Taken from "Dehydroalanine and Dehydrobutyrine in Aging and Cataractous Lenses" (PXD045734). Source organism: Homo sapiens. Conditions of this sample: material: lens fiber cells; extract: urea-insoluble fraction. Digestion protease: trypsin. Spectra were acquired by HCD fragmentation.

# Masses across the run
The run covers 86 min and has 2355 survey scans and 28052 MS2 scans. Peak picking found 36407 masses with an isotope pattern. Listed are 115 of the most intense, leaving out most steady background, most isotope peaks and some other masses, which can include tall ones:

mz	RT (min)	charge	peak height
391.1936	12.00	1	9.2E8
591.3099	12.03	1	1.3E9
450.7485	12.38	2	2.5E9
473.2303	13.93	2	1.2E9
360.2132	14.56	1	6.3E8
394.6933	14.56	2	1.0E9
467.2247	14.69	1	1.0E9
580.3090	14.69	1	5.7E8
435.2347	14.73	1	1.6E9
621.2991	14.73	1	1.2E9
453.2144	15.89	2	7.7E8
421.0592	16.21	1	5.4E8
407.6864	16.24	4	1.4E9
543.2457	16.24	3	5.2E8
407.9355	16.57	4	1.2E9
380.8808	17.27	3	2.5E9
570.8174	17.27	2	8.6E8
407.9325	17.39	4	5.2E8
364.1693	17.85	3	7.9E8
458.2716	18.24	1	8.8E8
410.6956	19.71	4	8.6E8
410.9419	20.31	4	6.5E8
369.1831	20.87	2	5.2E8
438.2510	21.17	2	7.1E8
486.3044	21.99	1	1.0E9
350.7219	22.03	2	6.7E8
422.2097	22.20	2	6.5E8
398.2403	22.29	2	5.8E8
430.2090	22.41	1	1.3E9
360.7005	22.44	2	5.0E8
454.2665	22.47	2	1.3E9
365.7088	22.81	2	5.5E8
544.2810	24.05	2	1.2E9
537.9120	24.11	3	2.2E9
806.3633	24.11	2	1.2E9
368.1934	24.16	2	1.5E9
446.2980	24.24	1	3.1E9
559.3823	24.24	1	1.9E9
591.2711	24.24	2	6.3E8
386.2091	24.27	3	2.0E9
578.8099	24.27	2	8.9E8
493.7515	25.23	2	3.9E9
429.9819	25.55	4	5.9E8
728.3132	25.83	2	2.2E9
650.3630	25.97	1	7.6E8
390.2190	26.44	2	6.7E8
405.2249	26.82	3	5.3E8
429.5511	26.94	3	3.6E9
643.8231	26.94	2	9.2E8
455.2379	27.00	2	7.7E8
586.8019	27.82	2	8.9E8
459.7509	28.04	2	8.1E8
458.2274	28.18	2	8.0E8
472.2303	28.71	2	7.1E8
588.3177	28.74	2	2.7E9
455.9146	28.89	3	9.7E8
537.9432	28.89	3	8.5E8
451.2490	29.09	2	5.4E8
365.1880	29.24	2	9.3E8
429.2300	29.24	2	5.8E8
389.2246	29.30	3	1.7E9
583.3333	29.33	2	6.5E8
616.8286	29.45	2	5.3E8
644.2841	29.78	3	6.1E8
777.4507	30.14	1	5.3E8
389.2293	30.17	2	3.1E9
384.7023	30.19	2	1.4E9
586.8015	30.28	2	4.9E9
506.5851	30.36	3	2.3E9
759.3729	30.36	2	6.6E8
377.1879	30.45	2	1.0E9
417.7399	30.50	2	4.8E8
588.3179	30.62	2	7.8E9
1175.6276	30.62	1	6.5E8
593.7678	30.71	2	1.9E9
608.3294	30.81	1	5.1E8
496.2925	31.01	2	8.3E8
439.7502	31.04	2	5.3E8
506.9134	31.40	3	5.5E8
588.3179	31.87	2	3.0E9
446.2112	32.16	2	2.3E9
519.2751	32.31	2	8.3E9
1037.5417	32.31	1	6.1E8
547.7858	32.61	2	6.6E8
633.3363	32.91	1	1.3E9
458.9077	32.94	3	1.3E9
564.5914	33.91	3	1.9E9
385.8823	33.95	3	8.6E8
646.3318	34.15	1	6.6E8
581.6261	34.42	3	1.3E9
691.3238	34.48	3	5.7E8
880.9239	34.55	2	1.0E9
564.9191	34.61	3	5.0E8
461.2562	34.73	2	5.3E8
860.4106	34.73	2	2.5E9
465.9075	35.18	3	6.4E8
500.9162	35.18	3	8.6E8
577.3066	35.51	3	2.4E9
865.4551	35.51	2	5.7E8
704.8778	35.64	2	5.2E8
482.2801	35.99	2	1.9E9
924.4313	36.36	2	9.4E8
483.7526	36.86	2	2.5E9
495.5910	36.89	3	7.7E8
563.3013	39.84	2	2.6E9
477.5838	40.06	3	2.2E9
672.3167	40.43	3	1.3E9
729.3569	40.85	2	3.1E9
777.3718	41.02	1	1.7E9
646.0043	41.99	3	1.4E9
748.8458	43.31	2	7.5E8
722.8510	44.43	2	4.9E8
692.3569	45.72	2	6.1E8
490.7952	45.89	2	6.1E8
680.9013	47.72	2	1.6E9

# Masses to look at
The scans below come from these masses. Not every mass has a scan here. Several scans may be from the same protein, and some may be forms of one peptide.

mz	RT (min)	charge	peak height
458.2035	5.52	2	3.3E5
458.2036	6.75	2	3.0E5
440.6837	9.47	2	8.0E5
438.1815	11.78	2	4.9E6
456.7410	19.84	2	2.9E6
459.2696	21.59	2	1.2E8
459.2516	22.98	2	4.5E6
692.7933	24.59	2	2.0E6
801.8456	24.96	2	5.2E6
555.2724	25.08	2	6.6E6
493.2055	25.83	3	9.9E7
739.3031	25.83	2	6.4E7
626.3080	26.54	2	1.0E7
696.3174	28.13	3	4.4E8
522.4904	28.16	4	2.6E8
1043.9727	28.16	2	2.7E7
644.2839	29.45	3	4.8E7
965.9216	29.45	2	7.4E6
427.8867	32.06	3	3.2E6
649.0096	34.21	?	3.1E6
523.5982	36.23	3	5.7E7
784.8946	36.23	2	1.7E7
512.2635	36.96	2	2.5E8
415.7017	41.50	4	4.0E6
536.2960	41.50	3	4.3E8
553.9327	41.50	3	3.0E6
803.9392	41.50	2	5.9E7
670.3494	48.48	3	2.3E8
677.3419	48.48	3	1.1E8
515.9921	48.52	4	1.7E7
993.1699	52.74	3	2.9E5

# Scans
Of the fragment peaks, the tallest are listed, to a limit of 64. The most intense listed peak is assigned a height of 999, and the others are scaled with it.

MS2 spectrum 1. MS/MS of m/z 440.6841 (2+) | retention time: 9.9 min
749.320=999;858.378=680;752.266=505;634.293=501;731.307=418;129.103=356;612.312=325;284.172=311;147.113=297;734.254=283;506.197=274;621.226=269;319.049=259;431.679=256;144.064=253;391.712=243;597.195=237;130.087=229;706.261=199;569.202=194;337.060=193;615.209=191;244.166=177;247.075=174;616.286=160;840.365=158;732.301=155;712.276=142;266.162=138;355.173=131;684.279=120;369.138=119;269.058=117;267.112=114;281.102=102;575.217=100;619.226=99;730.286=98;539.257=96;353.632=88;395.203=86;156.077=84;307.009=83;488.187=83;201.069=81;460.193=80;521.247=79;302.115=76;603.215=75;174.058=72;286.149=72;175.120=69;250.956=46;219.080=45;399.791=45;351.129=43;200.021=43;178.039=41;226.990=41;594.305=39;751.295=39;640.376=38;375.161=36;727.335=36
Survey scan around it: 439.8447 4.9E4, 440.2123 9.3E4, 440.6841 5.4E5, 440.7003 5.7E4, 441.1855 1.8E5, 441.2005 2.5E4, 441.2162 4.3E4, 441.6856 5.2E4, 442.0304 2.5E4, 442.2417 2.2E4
Interpretation: MDAQEHK and a sodium ion in place of a proton (+21.982 Da), position not fixed by the fragments
Probability correct: 90%
Source protein: Beta-crystallin B1 (CRYBB1, P53674)
Annotated peaks:
y1-H2O: 129.103
y1-NH3: 130.087
y1: 147.113
y2-H2O: 266.162
b2: 269.058
y2: 284.172
y6 2+: 375.161
y3-H2O: 395.203
parent-H2O 2+: 431.679
a5: 569.202
y5-H2O: 594.305
b5: 597.195
y5: 612.312
a6: 706.261
y6-H2O: 731.307
y6-NH3: 732.301
b6: 734.254
y6: 749.320

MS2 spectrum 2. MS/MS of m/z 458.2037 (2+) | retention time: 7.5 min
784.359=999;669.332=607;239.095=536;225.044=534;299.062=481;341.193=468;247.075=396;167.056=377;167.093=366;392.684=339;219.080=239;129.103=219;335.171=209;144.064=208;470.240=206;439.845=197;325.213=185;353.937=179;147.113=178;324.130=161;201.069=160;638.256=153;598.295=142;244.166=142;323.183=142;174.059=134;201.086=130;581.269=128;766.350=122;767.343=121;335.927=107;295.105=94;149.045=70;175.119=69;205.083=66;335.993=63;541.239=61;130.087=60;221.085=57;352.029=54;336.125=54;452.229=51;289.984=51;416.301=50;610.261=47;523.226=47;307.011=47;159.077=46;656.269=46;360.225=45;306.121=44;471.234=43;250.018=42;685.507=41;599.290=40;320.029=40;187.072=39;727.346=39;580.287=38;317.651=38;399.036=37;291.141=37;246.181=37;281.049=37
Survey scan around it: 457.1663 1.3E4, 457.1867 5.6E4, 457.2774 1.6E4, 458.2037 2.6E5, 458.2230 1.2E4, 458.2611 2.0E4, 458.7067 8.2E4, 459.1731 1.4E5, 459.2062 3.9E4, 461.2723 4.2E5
Compared with scan 1, this peptide measures about 35.04 Da heavier. Shared peaks include that scan's y1. Moved by the same mass, divided by the ion's charge: scan 1's y6 to 784.359, y6 2+ to 392.684.
Interpretation: MDAQEH[+57.0215]K
Probability correct: 75%
Source protein: Beta-crystallin B1 (CRYBB1, P53674), if the peptide is right
Annotated peaks:
y1-H2O: 129.103
y1-NH3: 130.087
y1: 147.113
DA-CO internal: 159.077
DA internal: 187.072
a2: 219.080
b2: 247.075
y4-NH3 2+: 291.141
EH[+57.0215]-H2O internal: 306.121
y2-H2O: 323.183
EH[+57.0215] internal: 324.130
y5 2+: 335.171
y2: 341.193
y6 2+: 392.684
y3-H2O: 452.229
y3: 470.240
AQEH[+57.0215] internal: 523.226
y4-H2O: 580.287
y4-NH3: 581.269
y4: 598.295
y5: 669.332
y6-H2O: 766.350
y6: 784.359

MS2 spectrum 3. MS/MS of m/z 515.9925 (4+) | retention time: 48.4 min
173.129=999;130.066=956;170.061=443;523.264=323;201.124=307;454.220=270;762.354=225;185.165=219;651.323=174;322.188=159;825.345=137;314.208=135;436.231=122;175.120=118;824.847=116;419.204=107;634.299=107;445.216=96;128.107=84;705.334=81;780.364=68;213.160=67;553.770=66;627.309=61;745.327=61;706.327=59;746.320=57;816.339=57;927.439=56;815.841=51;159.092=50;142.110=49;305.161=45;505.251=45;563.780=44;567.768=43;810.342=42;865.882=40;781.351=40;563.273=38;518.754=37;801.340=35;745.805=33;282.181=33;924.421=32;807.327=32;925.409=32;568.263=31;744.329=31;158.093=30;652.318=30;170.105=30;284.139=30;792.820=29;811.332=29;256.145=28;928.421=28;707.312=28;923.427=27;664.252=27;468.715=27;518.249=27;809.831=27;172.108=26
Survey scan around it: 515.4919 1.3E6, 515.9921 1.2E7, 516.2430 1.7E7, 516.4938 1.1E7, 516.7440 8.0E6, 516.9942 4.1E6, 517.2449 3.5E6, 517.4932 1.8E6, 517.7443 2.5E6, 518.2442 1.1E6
Interpretation: unassigned

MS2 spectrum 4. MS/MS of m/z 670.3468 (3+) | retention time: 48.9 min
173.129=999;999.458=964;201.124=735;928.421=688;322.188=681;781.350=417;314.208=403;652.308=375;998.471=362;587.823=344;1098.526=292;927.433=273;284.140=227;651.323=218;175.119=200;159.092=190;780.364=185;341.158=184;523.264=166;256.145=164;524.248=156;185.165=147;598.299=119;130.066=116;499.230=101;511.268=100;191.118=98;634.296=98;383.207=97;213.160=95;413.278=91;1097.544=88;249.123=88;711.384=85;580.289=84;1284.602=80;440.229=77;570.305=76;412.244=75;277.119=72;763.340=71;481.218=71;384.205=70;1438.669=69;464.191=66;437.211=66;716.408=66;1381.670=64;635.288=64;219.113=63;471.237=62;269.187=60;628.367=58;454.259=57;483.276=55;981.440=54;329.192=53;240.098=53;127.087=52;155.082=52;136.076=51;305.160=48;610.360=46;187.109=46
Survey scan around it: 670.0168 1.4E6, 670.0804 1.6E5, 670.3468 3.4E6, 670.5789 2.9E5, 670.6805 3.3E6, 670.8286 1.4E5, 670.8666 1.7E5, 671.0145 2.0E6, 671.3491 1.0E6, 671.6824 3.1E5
Interpretation: SIIVSAGPWVAFEQSN[+0.9840]FR
Probability correct: 90%
Source protein: Beta-crystallin B1 (CRYBB1, P53674)
Annotated peaks:
GP-CO internal: 127.087
GP internal: 155.082
imm. W: 159.092
a2: 173.129
y1: 175.119
IV-CO internal: 185.165
VS internal: 187.109
b2: 201.124
IV internal: 213.160
y3 2+: 219.113
FE-CO internal: 249.123
PW-CO internal: 256.145
FE internal: 277.119
PW internal: 284.140
y2-NH3: 305.160
b3: 314.208
y2: 322.188
PWV internal: 383.207
b4: 413.278
y3: 437.211
GPWV internal: 440.229
y4: 524.248
b7-H2O: 610.360
b7: 628.367
y5-H2O: 634.296
y5-NH3: 635.288
y5: 652.308
y6-H2O: 763.340
y6: 781.350
y7: 928.421
y8-H2O: 981.440
y8: 999.458
y9: 1098.526
y10: 1284.602
y11: 1381.670
y12: 1438.669

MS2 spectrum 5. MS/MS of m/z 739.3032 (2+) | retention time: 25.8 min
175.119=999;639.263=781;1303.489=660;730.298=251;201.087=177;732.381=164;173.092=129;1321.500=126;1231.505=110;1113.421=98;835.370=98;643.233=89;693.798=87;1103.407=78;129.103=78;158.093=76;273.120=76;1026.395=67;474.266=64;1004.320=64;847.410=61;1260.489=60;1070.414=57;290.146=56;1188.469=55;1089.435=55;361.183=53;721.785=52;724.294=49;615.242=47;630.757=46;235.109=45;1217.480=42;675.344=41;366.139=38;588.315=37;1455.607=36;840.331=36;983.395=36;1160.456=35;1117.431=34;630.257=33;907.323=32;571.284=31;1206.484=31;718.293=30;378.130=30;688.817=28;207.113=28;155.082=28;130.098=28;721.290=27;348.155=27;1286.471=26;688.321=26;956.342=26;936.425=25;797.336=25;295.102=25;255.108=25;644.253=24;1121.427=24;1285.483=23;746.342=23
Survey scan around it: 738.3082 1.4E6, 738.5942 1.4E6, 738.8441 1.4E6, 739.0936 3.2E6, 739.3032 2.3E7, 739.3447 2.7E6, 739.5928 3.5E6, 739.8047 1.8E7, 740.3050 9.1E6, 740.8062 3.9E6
Interpretation: no reliable match

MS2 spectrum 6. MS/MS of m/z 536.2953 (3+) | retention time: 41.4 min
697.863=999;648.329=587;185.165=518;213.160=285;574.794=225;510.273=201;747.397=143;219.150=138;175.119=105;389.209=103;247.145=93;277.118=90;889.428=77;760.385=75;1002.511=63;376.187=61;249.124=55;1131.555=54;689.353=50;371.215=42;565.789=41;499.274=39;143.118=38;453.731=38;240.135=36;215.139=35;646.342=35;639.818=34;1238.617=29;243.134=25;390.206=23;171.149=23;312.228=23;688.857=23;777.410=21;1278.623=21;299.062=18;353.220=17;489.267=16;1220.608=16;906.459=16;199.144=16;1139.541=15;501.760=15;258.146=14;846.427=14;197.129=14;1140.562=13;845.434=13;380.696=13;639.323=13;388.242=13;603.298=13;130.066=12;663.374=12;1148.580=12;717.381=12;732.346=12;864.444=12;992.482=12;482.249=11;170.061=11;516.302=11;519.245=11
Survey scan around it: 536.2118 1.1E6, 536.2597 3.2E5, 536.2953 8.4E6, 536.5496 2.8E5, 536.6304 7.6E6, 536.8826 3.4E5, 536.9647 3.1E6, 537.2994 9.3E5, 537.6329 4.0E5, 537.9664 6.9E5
Interpretation: LVVFELENFQGRR
Probability correct: 99%
Source protein: Beta-crystallin B1 (CRYBB1, P53674)
Annotated peaks:
VV-CO internal: 171.149
y1: 175.119
a2: 185.165
VV internal: 199.144
b2: 213.160
EL-CO internal: 215.139
VF-CO internal: 219.150
EL internal: 243.134
VF internal: 247.145
FE-CO internal: 249.124
FE internal: 277.118
b3: 312.228
y3-NH3: 371.215
VFE internal: 376.187
y6-NH3 2+: 380.696
y3: 388.242
y6 2+: 389.209
y7 2+: 453.731
y4-NH3: 499.274
y8-NH3 2+: 501.760
y8 2+: 510.273
y4: 516.302
FELE internal: 519.245
y9-H2O 2+: 565.789
y9 2+: 574.794
y10-H2O 2+: 639.323
y10-NH3 2+: 639.818
y5-NH3: 646.342
y10 2+: 648.329
y5: 663.374
y11-H2O 2+: 688.857
y11-NH3 2+: 689.353
y11 2+: 697.863
y12 2+: 747.397
y6-NH3: 760.385
y6: 777.410
y7-NH3: 889.428
y7: 906.459
y8-NH3: 1002.511
y9-NH3: 1131.555
y9: 1148.580
y10-NH3: 1278.623

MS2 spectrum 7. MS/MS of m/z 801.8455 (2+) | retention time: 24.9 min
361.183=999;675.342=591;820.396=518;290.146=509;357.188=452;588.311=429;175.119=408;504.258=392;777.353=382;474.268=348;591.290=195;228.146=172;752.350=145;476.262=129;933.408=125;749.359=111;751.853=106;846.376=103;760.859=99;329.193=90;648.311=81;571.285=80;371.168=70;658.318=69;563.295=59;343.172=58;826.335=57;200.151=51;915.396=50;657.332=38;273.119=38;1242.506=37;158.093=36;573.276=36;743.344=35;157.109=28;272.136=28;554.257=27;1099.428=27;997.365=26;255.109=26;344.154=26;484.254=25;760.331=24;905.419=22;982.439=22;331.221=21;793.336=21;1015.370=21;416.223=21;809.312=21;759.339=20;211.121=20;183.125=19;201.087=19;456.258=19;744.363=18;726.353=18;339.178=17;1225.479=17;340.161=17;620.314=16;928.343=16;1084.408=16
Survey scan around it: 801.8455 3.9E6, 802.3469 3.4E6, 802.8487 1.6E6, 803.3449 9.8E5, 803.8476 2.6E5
Interpretation: RAEFSGEC[+47.9847]SNLADR
Probability correct: 90%
Source protein: Beta-crystallin B1 (CRYBB1, P53674)
Annotated peaks:
y1-H2O: 157.109
y1-NH3: 158.093
y1: 175.119
a2: 200.151
AE internal: 201.087
b2-NH3: 211.121
b2: 228.146
y2-H2O: 272.136
y2-NH3: 273.119
y2: 290.146
a3: 329.193
b3-H2O: 339.178
b3-NH3: 340.161
y3-H2O: 343.172
y3-NH3: 344.154
b3: 357.188
y3: 361.183
y4-H2O: 456.258
y4: 474.268
a4: 476.262
b4: 504.258
a5: 563.295
y5-NH3: 571.285
b5-H2O: 573.276
y5: 588.311
b5: 591.290
a6: 620.314
b6: 648.311
y6-H2O: 657.332
y6-NH3: 658.318
y6: 675.342
a7: 749.359
b7-H2O: 759.339
b7-NH3: 760.331
b7: 777.353
parent-NH3 2+: 793.336
y7-NH3: 809.312
y7: 826.335
b8: 928.343
b9-H2O: 997.365
y10: 1099.428
b11-NH3: 1225.479
b11: 1242.506

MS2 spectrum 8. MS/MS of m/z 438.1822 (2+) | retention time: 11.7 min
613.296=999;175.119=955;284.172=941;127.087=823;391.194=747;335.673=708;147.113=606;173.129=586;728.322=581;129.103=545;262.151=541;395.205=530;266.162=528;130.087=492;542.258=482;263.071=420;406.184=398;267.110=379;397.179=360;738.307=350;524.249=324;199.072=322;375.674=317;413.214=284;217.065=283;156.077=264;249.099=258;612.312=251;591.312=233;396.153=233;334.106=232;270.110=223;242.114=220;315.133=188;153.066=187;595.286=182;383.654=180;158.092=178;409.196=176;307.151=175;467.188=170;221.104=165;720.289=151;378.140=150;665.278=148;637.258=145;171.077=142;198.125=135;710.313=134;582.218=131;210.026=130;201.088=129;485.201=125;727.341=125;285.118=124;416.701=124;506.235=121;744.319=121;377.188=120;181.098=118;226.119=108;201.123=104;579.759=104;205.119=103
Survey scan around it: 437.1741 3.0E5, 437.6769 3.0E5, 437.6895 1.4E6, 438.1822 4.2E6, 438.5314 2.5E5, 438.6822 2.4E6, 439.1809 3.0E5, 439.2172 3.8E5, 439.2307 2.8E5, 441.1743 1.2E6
Interpretation: M[+15.9949]DAQ[+0.9840]EHK
Probability correct: 99%
Source protein: Beta-crystallin B1 (CRYBB1, P53674)
Annotated peaks:
y1-H2O: 129.103
y1-NH3: 130.087
y1: 147.113
b2-CH4SO: 199.072
b2: 263.071
y2-H2O: 266.162
b3-CH4SO: 270.110
y2: 284.172
y5 2+: 307.151
b3: 334.106
Q[+0.9840]EH-H2O internal: 378.140
y3-H2O: 395.205
Q[+0.9840]EH internal: 396.153
parent-CH4SO 2+: 406.184
y3: 413.214
AQ[+0.9840]EH internal: 467.188
y4-H2O: 524.249
y4: 542.258
y5-H2O: 595.286
y5: 613.296
y6-H2O: 710.313
y6: 728.322

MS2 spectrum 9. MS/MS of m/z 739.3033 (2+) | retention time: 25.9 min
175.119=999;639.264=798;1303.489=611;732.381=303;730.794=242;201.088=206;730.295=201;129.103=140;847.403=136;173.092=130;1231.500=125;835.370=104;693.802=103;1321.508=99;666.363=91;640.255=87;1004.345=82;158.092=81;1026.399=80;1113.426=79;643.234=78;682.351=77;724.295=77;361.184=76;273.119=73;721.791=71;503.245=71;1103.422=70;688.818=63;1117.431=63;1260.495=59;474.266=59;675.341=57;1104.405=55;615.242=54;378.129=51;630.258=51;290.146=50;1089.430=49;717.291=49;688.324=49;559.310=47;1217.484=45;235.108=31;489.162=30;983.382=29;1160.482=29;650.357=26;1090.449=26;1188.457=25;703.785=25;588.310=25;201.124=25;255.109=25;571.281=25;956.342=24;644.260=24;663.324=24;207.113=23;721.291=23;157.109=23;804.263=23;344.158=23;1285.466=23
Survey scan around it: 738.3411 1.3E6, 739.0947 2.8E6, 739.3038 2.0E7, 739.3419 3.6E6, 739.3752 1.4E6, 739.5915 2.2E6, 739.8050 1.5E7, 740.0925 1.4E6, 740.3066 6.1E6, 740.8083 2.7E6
Against scan 7, the neutral mass is about 125.08 Da lighter. Shared peaks include that scan's y1, y2, y3, y4, y5 and y6. Moved by the same mass: scan 7's b11 to 1117.431 (b10 here).
Interpretation: AEFSGEC[+57.0215]SNLADR with a sodium ion in place of a proton (+21.982 Da) (unlocalised)
Probability correct: 90%
Source protein: Beta-crystallin B1 (CRYBB1, P53674)
Annotated peaks:
y1-H2O: 157.109
y1-NH3: 158.092
a2: 173.092
y1: 175.119
b2: 201.088
FS-CO internal: 207.113
FS internal: 235.108
y2-NH3: 273.119
y2: 290.146
y3-NH3: 344.158
y3: 361.184
y4: 474.266
y5-NH3: 571.281
y5: 588.310
a6: 615.242
y11-H2O 2+: 630.258
y11 2+: 639.264
b6: 643.234
y6: 675.341
y12 2+: 703.785
parent-H2O 2+: 730.295
parent-NH3 2+: 730.794
y7: 835.370
b9: 1004.345
y9-NH3: 1026.399
a10: 1089.430
y10-NH3: 1113.426
b10: 1117.431
b11: 1188.457
y11-NH3: 1260.495
b12-H2O: 1285.466
b12: 1303.489

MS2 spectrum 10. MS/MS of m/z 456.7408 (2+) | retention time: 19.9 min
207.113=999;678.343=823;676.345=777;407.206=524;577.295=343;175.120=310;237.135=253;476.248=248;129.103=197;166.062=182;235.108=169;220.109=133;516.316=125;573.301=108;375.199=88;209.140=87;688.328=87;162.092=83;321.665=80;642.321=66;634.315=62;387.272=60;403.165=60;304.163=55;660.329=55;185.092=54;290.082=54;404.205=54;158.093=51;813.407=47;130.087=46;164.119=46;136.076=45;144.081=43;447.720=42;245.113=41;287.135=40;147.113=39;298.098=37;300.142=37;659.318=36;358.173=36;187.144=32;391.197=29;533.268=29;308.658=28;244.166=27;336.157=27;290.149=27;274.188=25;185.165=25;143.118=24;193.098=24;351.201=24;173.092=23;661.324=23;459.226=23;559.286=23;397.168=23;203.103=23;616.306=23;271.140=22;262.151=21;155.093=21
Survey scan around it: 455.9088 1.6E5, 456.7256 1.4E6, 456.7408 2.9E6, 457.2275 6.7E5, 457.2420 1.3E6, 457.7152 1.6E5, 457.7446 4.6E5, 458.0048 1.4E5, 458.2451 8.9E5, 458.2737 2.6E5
Interpretation: VHC[+57.0215]Q[+0.9840]LVR
Probability correct: 99%
Source protein: Ceramide kinase (CERK, Q8TCT0)
Annotated peaks:
y1-NH3: 158.093
y1: 175.120
a2: 209.140
b2: 237.135
y2: 274.188
y3: 387.272
b3: 397.168
C[+57.0215]Q[+0.9840]L internal: 403.165
y6 2+: 407.206
y4: 516.316
y5-NH3: 659.318
y5: 676.345
y6: 813.407

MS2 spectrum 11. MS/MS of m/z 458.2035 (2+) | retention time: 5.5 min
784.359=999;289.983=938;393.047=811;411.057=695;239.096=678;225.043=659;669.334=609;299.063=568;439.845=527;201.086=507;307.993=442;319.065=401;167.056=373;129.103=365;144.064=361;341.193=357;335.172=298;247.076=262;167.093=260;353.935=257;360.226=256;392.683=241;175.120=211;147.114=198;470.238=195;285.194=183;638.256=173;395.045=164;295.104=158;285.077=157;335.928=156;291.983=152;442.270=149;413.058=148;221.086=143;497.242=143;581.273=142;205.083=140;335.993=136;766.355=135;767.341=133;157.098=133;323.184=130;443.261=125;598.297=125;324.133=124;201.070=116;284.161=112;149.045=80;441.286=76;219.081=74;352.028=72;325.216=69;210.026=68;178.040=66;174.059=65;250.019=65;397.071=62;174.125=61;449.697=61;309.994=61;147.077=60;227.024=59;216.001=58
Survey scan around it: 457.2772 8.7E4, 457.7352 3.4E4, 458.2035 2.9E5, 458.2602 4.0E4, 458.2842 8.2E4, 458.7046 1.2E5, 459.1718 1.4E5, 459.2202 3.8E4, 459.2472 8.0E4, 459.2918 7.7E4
Relative to scan 1, the neutral mass is about 35.04 Da heavier. Shared peaks include scan 1's y1. Shifted by that mass, divided by the ion's charge: that scan's y6 to 784.359, y6 2+ to 392.683.
Interpretation: MDAQEH[+57.0215]K
Probability correct: 75%
Source protein: Beta-crystallin B1 (CRYBB1, P53674), if the peptide is right
Annotated peaks:
y1-H2O: 129.103
y1: 147.114
a2: 219.081
b2: 247.076
y2-H2O: 323.184
y5 2+: 335.172
y2: 341.193
y6 2+: 392.683
parent-NH3 2+: 449.697
y3: 470.238
y4-NH3: 581.273
y4: 598.297
y5: 669.334
y6-H2O: 766.355
y6-NH3: 767.341
y6: 784.359

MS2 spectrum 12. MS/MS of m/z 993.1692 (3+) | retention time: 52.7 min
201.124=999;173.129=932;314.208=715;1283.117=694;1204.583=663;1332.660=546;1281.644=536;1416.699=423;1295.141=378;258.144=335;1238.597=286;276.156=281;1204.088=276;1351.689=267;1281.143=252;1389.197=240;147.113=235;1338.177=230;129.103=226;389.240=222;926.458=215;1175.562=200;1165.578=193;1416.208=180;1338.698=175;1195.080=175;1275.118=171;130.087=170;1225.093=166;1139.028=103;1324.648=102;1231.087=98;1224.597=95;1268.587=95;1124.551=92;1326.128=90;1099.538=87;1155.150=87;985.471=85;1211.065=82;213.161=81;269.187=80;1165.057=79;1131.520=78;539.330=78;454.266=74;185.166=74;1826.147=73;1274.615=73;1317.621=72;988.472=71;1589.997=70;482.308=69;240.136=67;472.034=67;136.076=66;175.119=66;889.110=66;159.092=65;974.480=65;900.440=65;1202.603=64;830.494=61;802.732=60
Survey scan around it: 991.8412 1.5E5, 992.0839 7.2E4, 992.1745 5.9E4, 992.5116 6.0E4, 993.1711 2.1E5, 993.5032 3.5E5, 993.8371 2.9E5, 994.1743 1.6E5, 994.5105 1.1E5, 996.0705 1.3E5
Interpretation: SIIVSAGPWVAFEQSNFRGEMFILEK with a sodium ion in place of a proton (+21.982 Da) (unlocalised)
Probability correct: 40%
Source protein: Beta-crystallin B1 (CRYBB1, P53674), if the peptide is right
Annotated peaks:
y1-H2O: 129.103
y1-NH3: 130.087
y1: 147.113
imm. W: 159.092
a2: 173.129
IV-CO internal: 185.166
b2: 201.124
IV internal: 213.161
y2-H2O: 258.144
y2: 276.156
b3: 314.208
y3: 389.240
y8: 988.472
b20 2+: 1099.538
b21 2+: 1165.057
y19 2+: 1175.562
y20-H2O 2+: 1195.080
y20 2+: 1204.088
y20 2+ M+1: 1204.583
y21-NH3 2+: 1231.087
b22 2+: 1238.597
y10-NH3: 1274.615
y22 2+: 1283.117
b23 2+: 1295.141
y23 2+: 1332.660
b24 2+: 1351.689
y24 2+: 1389.197
b25 2+: 1416.208
b25 2+ M+1: 1416.699

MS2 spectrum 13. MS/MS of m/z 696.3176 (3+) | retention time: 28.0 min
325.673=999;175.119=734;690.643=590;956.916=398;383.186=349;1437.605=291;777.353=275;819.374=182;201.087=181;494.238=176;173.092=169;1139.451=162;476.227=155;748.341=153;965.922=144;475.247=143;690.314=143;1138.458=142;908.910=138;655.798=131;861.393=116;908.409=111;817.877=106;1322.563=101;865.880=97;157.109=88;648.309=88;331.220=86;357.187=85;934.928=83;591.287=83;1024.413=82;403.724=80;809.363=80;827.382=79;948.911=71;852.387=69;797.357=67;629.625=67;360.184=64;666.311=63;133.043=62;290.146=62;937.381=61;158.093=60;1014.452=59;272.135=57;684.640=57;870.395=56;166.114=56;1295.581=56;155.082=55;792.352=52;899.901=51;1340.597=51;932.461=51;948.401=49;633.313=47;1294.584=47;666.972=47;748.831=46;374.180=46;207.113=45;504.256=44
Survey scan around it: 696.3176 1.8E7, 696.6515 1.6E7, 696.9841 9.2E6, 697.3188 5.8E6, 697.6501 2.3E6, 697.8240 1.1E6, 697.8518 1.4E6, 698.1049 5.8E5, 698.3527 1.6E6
Against scan 7, the neutral mass is about 484.25 Da heavier. Shared peaks include scan 7's b3, b4, b5, b6, b7, y1 and y2.
Interpretation: RAEFSGEC[+57.0215]SNLADRGFDR
Probability correct: 99%
Source protein: Beta-crystallin B1 (CRYBB1, P53674)
Annotated peaks:
imm. C(cam): 133.043
y1-H2O: 157.109
y1-NH3: 158.093
AE-CO internal: 173.092
y1: 175.119
AE internal: 201.087
y2-H2O: 272.135
y2: 290.146
y5 2+: 325.673
b3: 357.187
y6-H2O 2+: 374.180
y6 2+: 383.186
y8 2+: 475.247
y4-H2O: 476.227
y4: 494.238
b4: 504.256
b5: 591.287
y5-NH3: 633.313
b6: 648.309
y11 2+: 655.798
parent-H2O 3+: 690.314
parent-NH3 3+: 690.643
y6-NH3: 748.341
y13 2+: 748.831
b7: 777.353
y14 2+: 792.352
b14 2+: 797.357
y7-NH3: 819.374
y15 2+: 865.880
y8-NH3: 932.461
b8: 937.381
b17-NH3 2+: 948.401
b17 2+: 956.916
y17 2+: 965.922
b9: 1024.413
b10: 1138.458
b13: 1437.605

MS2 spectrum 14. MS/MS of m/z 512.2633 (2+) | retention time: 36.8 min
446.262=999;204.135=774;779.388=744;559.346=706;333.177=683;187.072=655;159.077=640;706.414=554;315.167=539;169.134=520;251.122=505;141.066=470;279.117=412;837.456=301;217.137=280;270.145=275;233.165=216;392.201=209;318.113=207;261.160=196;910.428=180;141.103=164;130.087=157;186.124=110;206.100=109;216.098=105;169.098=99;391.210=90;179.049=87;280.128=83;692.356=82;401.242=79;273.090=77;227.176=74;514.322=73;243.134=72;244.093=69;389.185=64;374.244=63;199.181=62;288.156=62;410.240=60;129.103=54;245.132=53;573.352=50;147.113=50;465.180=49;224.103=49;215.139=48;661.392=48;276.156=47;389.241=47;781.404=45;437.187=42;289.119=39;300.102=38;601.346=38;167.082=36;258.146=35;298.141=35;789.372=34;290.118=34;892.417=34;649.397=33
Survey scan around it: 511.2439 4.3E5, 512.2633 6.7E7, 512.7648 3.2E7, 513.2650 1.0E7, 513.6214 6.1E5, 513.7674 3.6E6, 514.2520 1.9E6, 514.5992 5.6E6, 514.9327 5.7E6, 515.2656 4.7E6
Interpretation: GEMFILE[+57.0215]K
Probability correct: 70%
Source protein: Beta-crystallin B1 (CRYBB1, P53674), if the peptide is right
Annotated peaks:
y1-H2O: 129.103
y1-NH3: 130.087
y1: 147.113
a2: 159.077
b2: 187.072
IL-CO internal: 199.181
IL internal: 227.176
FI-CO internal: 233.165
MF-CO internal: 251.122
FI internal: 261.160
MF internal: 279.117
a3: 290.118
b3-H2O: 300.102
y2-H2O: 315.167
b3: 318.113
y2: 333.177
FIL internal: 374.244
MFI internal: 392.201
a4: 437.187
y3: 446.262
b4: 465.180
y4: 559.346
y5: 706.414
y6: 837.456

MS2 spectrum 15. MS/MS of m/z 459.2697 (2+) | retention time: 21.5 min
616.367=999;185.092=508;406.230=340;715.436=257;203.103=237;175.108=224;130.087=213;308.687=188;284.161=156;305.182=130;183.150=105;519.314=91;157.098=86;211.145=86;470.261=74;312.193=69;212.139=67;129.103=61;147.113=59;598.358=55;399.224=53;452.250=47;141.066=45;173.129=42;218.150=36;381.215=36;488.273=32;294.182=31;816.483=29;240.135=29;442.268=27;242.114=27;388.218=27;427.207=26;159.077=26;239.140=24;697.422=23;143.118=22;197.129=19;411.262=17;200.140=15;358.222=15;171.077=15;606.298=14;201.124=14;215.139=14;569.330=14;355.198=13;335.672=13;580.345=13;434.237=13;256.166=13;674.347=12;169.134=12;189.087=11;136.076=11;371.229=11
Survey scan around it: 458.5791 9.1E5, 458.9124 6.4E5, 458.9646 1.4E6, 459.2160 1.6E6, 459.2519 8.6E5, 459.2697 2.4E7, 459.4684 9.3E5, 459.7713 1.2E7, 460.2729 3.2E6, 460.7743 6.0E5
Interpretation: TTVPITSAK
Probability correct: 99%
Source protein: Beta-crystallin B1 (CRYBB1, P53674)
Annotated peaks:
y1-H2O: 129.103
y1-NH3: 130.087
SA-H2O internal: 141.066
y1: 147.113
SA internal: 159.077
VP-CO internal: 169.134
TS-H2O internal: 171.077
a2: 175.108
PI-CO internal: 183.150
b2-H2O: 185.092
TS internal: 189.087
VP internal: 197.129
y2-H2O: 200.140
y2-NH3: 201.124
b2: 203.103
PI internal: 211.145
IT internal: 215.139
y2: 218.150
b3-H2O: 284.161
PIT-H2O internal: 294.182
y3: 305.182
y6 2+: 308.687
PIT internal: 312.193
y7 2+: 358.222
a4: 371.229
b4-H2O: 381.215
y4-H2O: 388.218
b4: 399.224
y4: 406.230
TVPI internal: 411.262
PITSA internal: 470.261
y5: 519.314
y6-H2O: 598.358
y6: 616.367
y7-H2O: 697.422
y7: 715.436
y8: 816.483

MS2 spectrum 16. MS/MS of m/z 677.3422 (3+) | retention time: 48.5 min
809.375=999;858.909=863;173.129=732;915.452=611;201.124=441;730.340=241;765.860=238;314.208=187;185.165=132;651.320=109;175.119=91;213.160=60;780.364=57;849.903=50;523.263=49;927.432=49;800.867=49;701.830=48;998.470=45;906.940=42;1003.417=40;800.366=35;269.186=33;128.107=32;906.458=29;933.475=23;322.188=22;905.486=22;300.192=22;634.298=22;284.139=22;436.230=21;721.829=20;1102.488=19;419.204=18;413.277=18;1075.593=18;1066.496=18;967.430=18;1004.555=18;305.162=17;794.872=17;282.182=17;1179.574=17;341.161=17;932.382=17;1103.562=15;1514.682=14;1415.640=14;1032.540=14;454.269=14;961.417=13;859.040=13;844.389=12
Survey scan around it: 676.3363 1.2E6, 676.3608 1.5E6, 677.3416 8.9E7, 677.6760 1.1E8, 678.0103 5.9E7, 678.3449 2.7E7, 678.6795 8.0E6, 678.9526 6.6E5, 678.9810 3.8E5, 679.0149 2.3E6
Interpretation: no peptide assigned

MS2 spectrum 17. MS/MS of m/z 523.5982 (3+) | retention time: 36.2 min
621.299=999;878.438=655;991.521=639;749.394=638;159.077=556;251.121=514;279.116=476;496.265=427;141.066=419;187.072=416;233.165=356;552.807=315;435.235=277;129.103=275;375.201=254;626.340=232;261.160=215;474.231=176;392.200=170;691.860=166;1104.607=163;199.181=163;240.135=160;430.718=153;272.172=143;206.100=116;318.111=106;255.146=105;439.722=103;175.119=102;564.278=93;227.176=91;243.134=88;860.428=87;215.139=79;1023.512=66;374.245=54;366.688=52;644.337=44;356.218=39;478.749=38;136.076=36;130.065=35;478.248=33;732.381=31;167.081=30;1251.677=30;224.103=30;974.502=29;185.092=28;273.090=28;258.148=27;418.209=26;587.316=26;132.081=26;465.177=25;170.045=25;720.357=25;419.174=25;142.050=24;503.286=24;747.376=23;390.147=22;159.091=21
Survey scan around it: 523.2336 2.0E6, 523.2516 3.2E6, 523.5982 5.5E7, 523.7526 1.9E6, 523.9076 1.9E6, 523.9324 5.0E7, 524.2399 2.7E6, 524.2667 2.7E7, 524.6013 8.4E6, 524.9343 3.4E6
Interpretation: GEMFILEKGEYPR
Probability correct: 99%
Source protein: Beta-crystallin B1 (CRYBB1, P53674)
Annotated peaks:
imm. Y: 136.076
a2: 159.077
y1: 175.119
b2: 187.072
IL-CO internal: 199.181
LE-CO internal: 215.139
IL internal: 227.176
FI-CO internal: 233.165
LE internal: 243.134
MF-CO internal: 251.121
y2-NH3: 255.146
FI internal: 261.160
y2: 272.172
MF internal: 279.116
b3: 318.111
ILE internal: 356.218
y6-NH3 2+: 366.688
FIL internal: 374.245
y6 2+: 375.201
MFI internal: 392.200
y3-NH3: 418.209
y7-H2O 2+: 430.718
y3: 435.235
y7 2+: 439.722
b4: 465.177
y8 2+: 496.265
FILE internal: 503.286
y9 2+: 552.807
y4: 564.278
y5: 621.299
y10 2+: 626.340
y11 2+: 691.860
y12-H2O 2+: 747.376
y6: 749.394
y7-H2O: 860.428
y7: 878.438
y8-NH3: 974.502
y8: 991.521
y9: 1104.607
y10: 1251.677

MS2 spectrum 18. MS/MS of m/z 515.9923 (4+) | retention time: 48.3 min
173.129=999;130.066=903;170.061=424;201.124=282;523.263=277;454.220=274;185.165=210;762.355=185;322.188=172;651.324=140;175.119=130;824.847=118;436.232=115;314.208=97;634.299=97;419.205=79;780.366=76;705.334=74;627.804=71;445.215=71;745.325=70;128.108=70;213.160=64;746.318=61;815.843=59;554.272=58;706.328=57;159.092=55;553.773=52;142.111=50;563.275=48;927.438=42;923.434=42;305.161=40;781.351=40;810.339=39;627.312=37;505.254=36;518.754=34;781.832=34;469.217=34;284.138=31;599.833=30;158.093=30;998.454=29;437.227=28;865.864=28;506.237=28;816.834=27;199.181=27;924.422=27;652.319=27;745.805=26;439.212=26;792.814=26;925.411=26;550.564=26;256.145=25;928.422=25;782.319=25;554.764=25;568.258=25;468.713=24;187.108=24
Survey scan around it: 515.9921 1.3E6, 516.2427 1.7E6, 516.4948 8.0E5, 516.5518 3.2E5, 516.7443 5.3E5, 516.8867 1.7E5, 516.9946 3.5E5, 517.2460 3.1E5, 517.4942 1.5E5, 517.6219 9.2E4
Interpretation: no confident match

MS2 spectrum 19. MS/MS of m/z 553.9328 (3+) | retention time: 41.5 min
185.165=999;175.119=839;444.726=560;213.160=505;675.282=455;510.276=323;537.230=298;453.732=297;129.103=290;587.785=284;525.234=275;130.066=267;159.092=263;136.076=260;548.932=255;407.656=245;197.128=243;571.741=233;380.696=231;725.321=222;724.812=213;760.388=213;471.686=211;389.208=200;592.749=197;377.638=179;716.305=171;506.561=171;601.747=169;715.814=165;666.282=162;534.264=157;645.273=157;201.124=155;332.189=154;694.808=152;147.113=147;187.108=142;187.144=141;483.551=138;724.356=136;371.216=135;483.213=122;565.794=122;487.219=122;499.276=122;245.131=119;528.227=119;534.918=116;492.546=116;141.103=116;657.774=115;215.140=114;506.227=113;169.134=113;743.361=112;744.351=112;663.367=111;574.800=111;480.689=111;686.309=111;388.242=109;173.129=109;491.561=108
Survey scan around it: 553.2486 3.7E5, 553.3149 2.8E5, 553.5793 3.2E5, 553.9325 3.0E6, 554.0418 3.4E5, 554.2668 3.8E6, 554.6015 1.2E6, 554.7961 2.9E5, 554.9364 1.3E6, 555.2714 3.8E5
Compared with scan 6, this peptide measures about 52.91 Da heavier. The peaks in common include scan 6's b2, y1, y3, y5, y6 2+, y7 2+ and y8 2+.
Interpretation: LVVFELENFQGRR with an iron(III) ion in place of three protons (+52.911 Da); the site is not settled
Probability correct: 90%
Source protein: Beta-crystallin B1 (CRYBB1, P53674)
Annotated peaks:
y1: 175.119
a2: 185.165
b2: 213.160
y5 2+: 332.189
y3-NH3: 371.216
y6-NH3 2+: 380.696
y3: 388.242
y6 2+: 389.208
y7-H2O 2+: 444.726
y7 2+: 453.732
y11 3+: 483.213
y11 3+ M+1: 483.551
y4-NH3: 499.276
y8 2+: 510.276
y5: 663.367
y11-NH3 2+: 715.814
y6-NH3: 760.388

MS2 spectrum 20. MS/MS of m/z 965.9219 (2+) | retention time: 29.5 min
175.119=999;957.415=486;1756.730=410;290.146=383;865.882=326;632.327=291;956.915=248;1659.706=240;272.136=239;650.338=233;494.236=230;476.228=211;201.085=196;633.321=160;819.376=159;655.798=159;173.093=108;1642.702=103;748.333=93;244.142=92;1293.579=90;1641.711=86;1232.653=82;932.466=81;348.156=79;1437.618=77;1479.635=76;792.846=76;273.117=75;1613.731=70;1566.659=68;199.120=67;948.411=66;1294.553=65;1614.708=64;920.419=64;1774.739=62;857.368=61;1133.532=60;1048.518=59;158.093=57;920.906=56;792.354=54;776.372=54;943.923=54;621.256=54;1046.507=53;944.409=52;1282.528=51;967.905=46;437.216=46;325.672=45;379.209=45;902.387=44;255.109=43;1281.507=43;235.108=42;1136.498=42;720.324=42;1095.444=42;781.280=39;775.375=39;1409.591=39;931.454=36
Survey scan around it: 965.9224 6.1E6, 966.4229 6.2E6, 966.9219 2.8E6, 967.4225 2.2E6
Against scan 13, the neutral mass is about 156.10 Da lighter. Recurring here: that scan's y1, y2, y4, y11 2+, y14 2+ and y15 2+. Moved by the same mass: scan 13's b3 to 201.085 (b2 here), b4 to 348.156 (b3 here), b7 to 621.256 (b6 here), b8 to 781.280 (b7 here), b13 to 1281.507 (b12 here).
Interpretation: AEFSGEC[+57.0215]SNLADRGFDR
Probability correct: 99%
Source protein: Beta-crystallin B1 (CRYBB1, P53674)
Annotated peaks:
y1-NH3: 158.093
a2: 173.093
y1: 175.119
b2: 201.085
FS internal: 235.108
y2-H2O: 272.136
y2-NH3: 273.117
y2: 290.146
b3: 348.156
y3: 437.216
y4-H2O: 476.228
y4: 494.236
b6: 621.256
y5-H2O: 632.327
y5: 650.338
y11 2+: 655.798
y12 2+: 720.324
y6-NH3: 748.333
b7: 781.280
y14 2+: 792.354
y7-NH3: 819.376
y15-NH3 2+: 857.368
y15 2+: 865.882
y8-NH3: 932.466
parent-H2O 2+: 956.915
parent-NH3 2+: 957.415
y9-NH3: 1046.507
b10: 1095.444
y10-NH3: 1133.532
b12: 1281.507
y11-NH3: 1293.579
b13: 1437.618
y13-NH3: 1479.635
y14-NH3: 1566.659
b15: 1641.711
b15 M+1: 1642.702
b16: 1756.730

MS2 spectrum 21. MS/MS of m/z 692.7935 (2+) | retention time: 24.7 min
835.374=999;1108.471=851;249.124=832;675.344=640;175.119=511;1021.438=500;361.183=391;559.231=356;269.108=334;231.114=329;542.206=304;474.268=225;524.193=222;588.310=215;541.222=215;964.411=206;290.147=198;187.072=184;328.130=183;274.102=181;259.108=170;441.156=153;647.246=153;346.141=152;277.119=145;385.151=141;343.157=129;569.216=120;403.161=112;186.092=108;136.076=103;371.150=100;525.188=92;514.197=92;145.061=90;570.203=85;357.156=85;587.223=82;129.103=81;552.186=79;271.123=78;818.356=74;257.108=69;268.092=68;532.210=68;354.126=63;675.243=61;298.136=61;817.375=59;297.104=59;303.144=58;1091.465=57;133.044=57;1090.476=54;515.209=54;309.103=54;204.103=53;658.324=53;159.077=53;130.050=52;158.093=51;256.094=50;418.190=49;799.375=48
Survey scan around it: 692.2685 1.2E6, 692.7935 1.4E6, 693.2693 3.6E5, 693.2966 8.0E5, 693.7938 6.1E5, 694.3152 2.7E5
Against scan 9, the neutral mass is about 93.02 Da lighter. Recurring here: that scan's y1, y2, y3, y4, y5, y6 and y7.
Interpretation: EFSGEC[+57.0215]SNLADR
Probability correct: 99%
Source protein: Beta-crystallin B1 (CRYBB1, P53674)
Annotated peaks:
imm. C(cam): 133.044
SG internal: 145.061
y1-NH3: 158.093
GE-CO internal: 159.077
y1: 175.119
GE internal: 187.072
a2: 249.124
SGE-H2O internal: 256.094
b2-H2O: 259.108
SGE internal: 274.102
b2: 277.119
y2: 290.147
b3-H2O: 346.141
y3: 361.183
b4-H2O: 403.161
y7 2+: 418.190
y4: 474.268
b5-H2O: 532.210
y5: 588.310
y6: 675.344
y7: 835.374
y8: 964.411
y9: 1021.438
y10: 1108.471

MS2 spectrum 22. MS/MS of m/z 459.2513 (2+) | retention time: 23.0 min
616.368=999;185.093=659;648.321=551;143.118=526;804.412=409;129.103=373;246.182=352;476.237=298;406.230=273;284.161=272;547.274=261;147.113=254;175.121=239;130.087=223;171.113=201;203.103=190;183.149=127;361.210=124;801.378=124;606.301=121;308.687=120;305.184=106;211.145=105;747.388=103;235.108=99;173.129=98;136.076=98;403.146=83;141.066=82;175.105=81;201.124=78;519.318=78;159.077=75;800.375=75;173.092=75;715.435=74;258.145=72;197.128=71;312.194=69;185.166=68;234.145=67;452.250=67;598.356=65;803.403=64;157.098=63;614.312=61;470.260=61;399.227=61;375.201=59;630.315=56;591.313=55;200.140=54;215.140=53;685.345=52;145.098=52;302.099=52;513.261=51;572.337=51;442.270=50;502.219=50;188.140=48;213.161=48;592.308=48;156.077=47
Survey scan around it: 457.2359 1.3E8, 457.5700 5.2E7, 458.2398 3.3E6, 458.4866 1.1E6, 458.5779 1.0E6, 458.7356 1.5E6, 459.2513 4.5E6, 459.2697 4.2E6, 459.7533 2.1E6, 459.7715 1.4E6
Interpretation: LGVTAN[+0.9840]DVK
Probability correct: 99%
Source protein: Malate dehydrogenase, cytoplasmic (MDH1, P40925)
Annotated peaks:
y1-H2O: 129.103
y1-NH3: 130.087
a2: 143.118
y1: 147.113
b2: 171.113
y2: 246.182
GVT internal: 258.145
AN[+0.9840]D internal: 302.099
y3: 361.210
TAN[+0.9840]D internal: 403.146
b5: 442.270
y4: 476.237
y5: 547.274
y6-H2O: 630.315
y6: 648.321
y7: 747.388
y8: 804.412

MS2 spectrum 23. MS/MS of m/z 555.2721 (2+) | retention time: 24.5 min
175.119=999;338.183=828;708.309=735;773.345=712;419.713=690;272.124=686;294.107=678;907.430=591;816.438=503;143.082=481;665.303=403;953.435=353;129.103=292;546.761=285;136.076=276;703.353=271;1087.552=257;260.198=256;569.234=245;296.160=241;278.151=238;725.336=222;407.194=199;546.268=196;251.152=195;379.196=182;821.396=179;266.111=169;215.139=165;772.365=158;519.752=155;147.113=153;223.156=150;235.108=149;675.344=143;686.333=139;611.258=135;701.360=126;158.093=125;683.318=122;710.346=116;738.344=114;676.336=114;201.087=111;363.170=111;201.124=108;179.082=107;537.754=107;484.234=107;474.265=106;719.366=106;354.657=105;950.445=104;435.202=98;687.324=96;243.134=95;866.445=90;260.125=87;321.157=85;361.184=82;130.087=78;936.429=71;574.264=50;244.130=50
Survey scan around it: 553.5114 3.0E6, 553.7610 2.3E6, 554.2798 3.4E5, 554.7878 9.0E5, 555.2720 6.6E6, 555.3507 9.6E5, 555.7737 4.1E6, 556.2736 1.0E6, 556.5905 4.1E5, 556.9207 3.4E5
Interpretation: AAELPPGNYR with a sodium ion in place of a proton (+21.982 Da) (unlocalised)
Probability correct: 90%
Source protein: Beta-crystallin B1 (CRYBB1, P53674)
Annotated peaks:
imm. Y: 136.076
b2: 143.082
y1-NH3: 158.093
y1: 175.119
a3: 266.111
b3: 294.107
y2-NH3: 321.157
y2: 338.183
a4: 379.196
b4: 407.194
y3-NH3: 435.202
y8 2+: 484.234
y9 2+: 519.752
parent-H2O 2+: 546.268
parent-NH3 2+: 546.761
y6-NH3: 686.333
y6: 703.353
b8: 772.365
y7: 816.438
y8-NH3: 950.445

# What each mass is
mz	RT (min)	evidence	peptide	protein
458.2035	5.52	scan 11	MDAQEH[+57.0215]K (uncertain)	CRYBB1, if the peptide is right
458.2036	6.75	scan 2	MDAQEH[+57.0215]K (uncertain)	CRYBB1, if the peptide is right
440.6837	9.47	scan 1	MDAQEHK with a sodium ion in place of a proton (+21.982 Da); the site is not settled	CRYBB1
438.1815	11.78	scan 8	M[+15.9949]DAQ[+0.9840]EHK	CRYBB1
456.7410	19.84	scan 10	VHC[+57.0215]Q[+0.9840]LVR	CERK
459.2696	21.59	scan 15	TTVPITSAK	CRYBB1
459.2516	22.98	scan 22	LGVTAN[+0.9840]DVK	MDH1
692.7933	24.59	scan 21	EFSGEC[+57.0215]SNLADR	CRYBB1
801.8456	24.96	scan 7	RAEFSGEC[+47.9847]SNLADR	CRYBB1
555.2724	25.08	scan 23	AAELPPGNYR plus a sodium ion in place of a proton (+21.982 Da), site not determined	CRYBB1
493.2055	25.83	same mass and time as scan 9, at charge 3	AEFSGEC[+57.0215]SNLADR plus a sodium ion in place of a proton (+21.982 Da), site not determined	CRYBB1
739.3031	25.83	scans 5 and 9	AEFSGEC[+57.0215]SNLADR plus a sodium ion in place of a proton (+21.982 Da), site not determined	CRYBB1
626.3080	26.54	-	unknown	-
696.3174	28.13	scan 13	RAEFSGEC[+57.0215]SNLADRGFDR	CRYBB1
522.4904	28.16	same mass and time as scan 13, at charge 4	RAEFSGEC[+57.0215]SNLADRGFDR	CRYBB1
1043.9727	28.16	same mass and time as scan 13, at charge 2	RAEFSGEC[+57.0215]SNLADRGFDR	CRYBB1
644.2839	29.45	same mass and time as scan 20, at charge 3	AEFSGEC[+57.0215]SNLADRGFDR	CRYBB1
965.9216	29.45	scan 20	AEFSGEC[+57.0215]SNLADRGFDR	CRYBB1
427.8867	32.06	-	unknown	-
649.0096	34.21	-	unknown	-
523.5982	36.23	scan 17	GEMFILEKGEYPR	CRYBB1
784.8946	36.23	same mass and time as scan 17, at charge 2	GEMFILEKGEYPR	CRYBB1
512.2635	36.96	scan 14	GEMFILE[+57.0215]K (uncertain)	CRYBB1, if the peptide is right
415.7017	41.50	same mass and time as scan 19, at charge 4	LVVFELENFQGRR with an iron(III) ion in place of three protons (+52.911 Da) (unlocalised)	CRYBB1
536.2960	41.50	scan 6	LVVFELENFQGRR	CRYBB1
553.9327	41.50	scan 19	LVVFELENFQGRR and an iron(III) ion in place of three protons (+52.911 Da), position not fixed by the fragments	CRYBB1
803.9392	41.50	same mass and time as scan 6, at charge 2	LVVFELENFQGRR	CRYBB1
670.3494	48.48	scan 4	SIIVSAGPWVAFEQSN[+0.9840]FR	CRYBB1
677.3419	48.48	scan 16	unknown	-
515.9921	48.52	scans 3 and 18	unknown	-
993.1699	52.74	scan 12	SIIVSAGPWVAFEQSNFRGEMFILEK plus a sodium ion in place of a proton (+21.982 Da), site not determined (only a guess)	CRYBB1, if the peptide is right

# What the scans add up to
- Scans 1, 4, 6, 7, 8, 9, 13, 15, 17, 19, 20, 21 and 23: 11 peptides of Beta-crystallin B1 (CRYBB1, P53674). These scans cover residues 42-90, 93-123 and 144-150 of its 252 residues. Scans 2, 11, 12 and 14 may belong here too.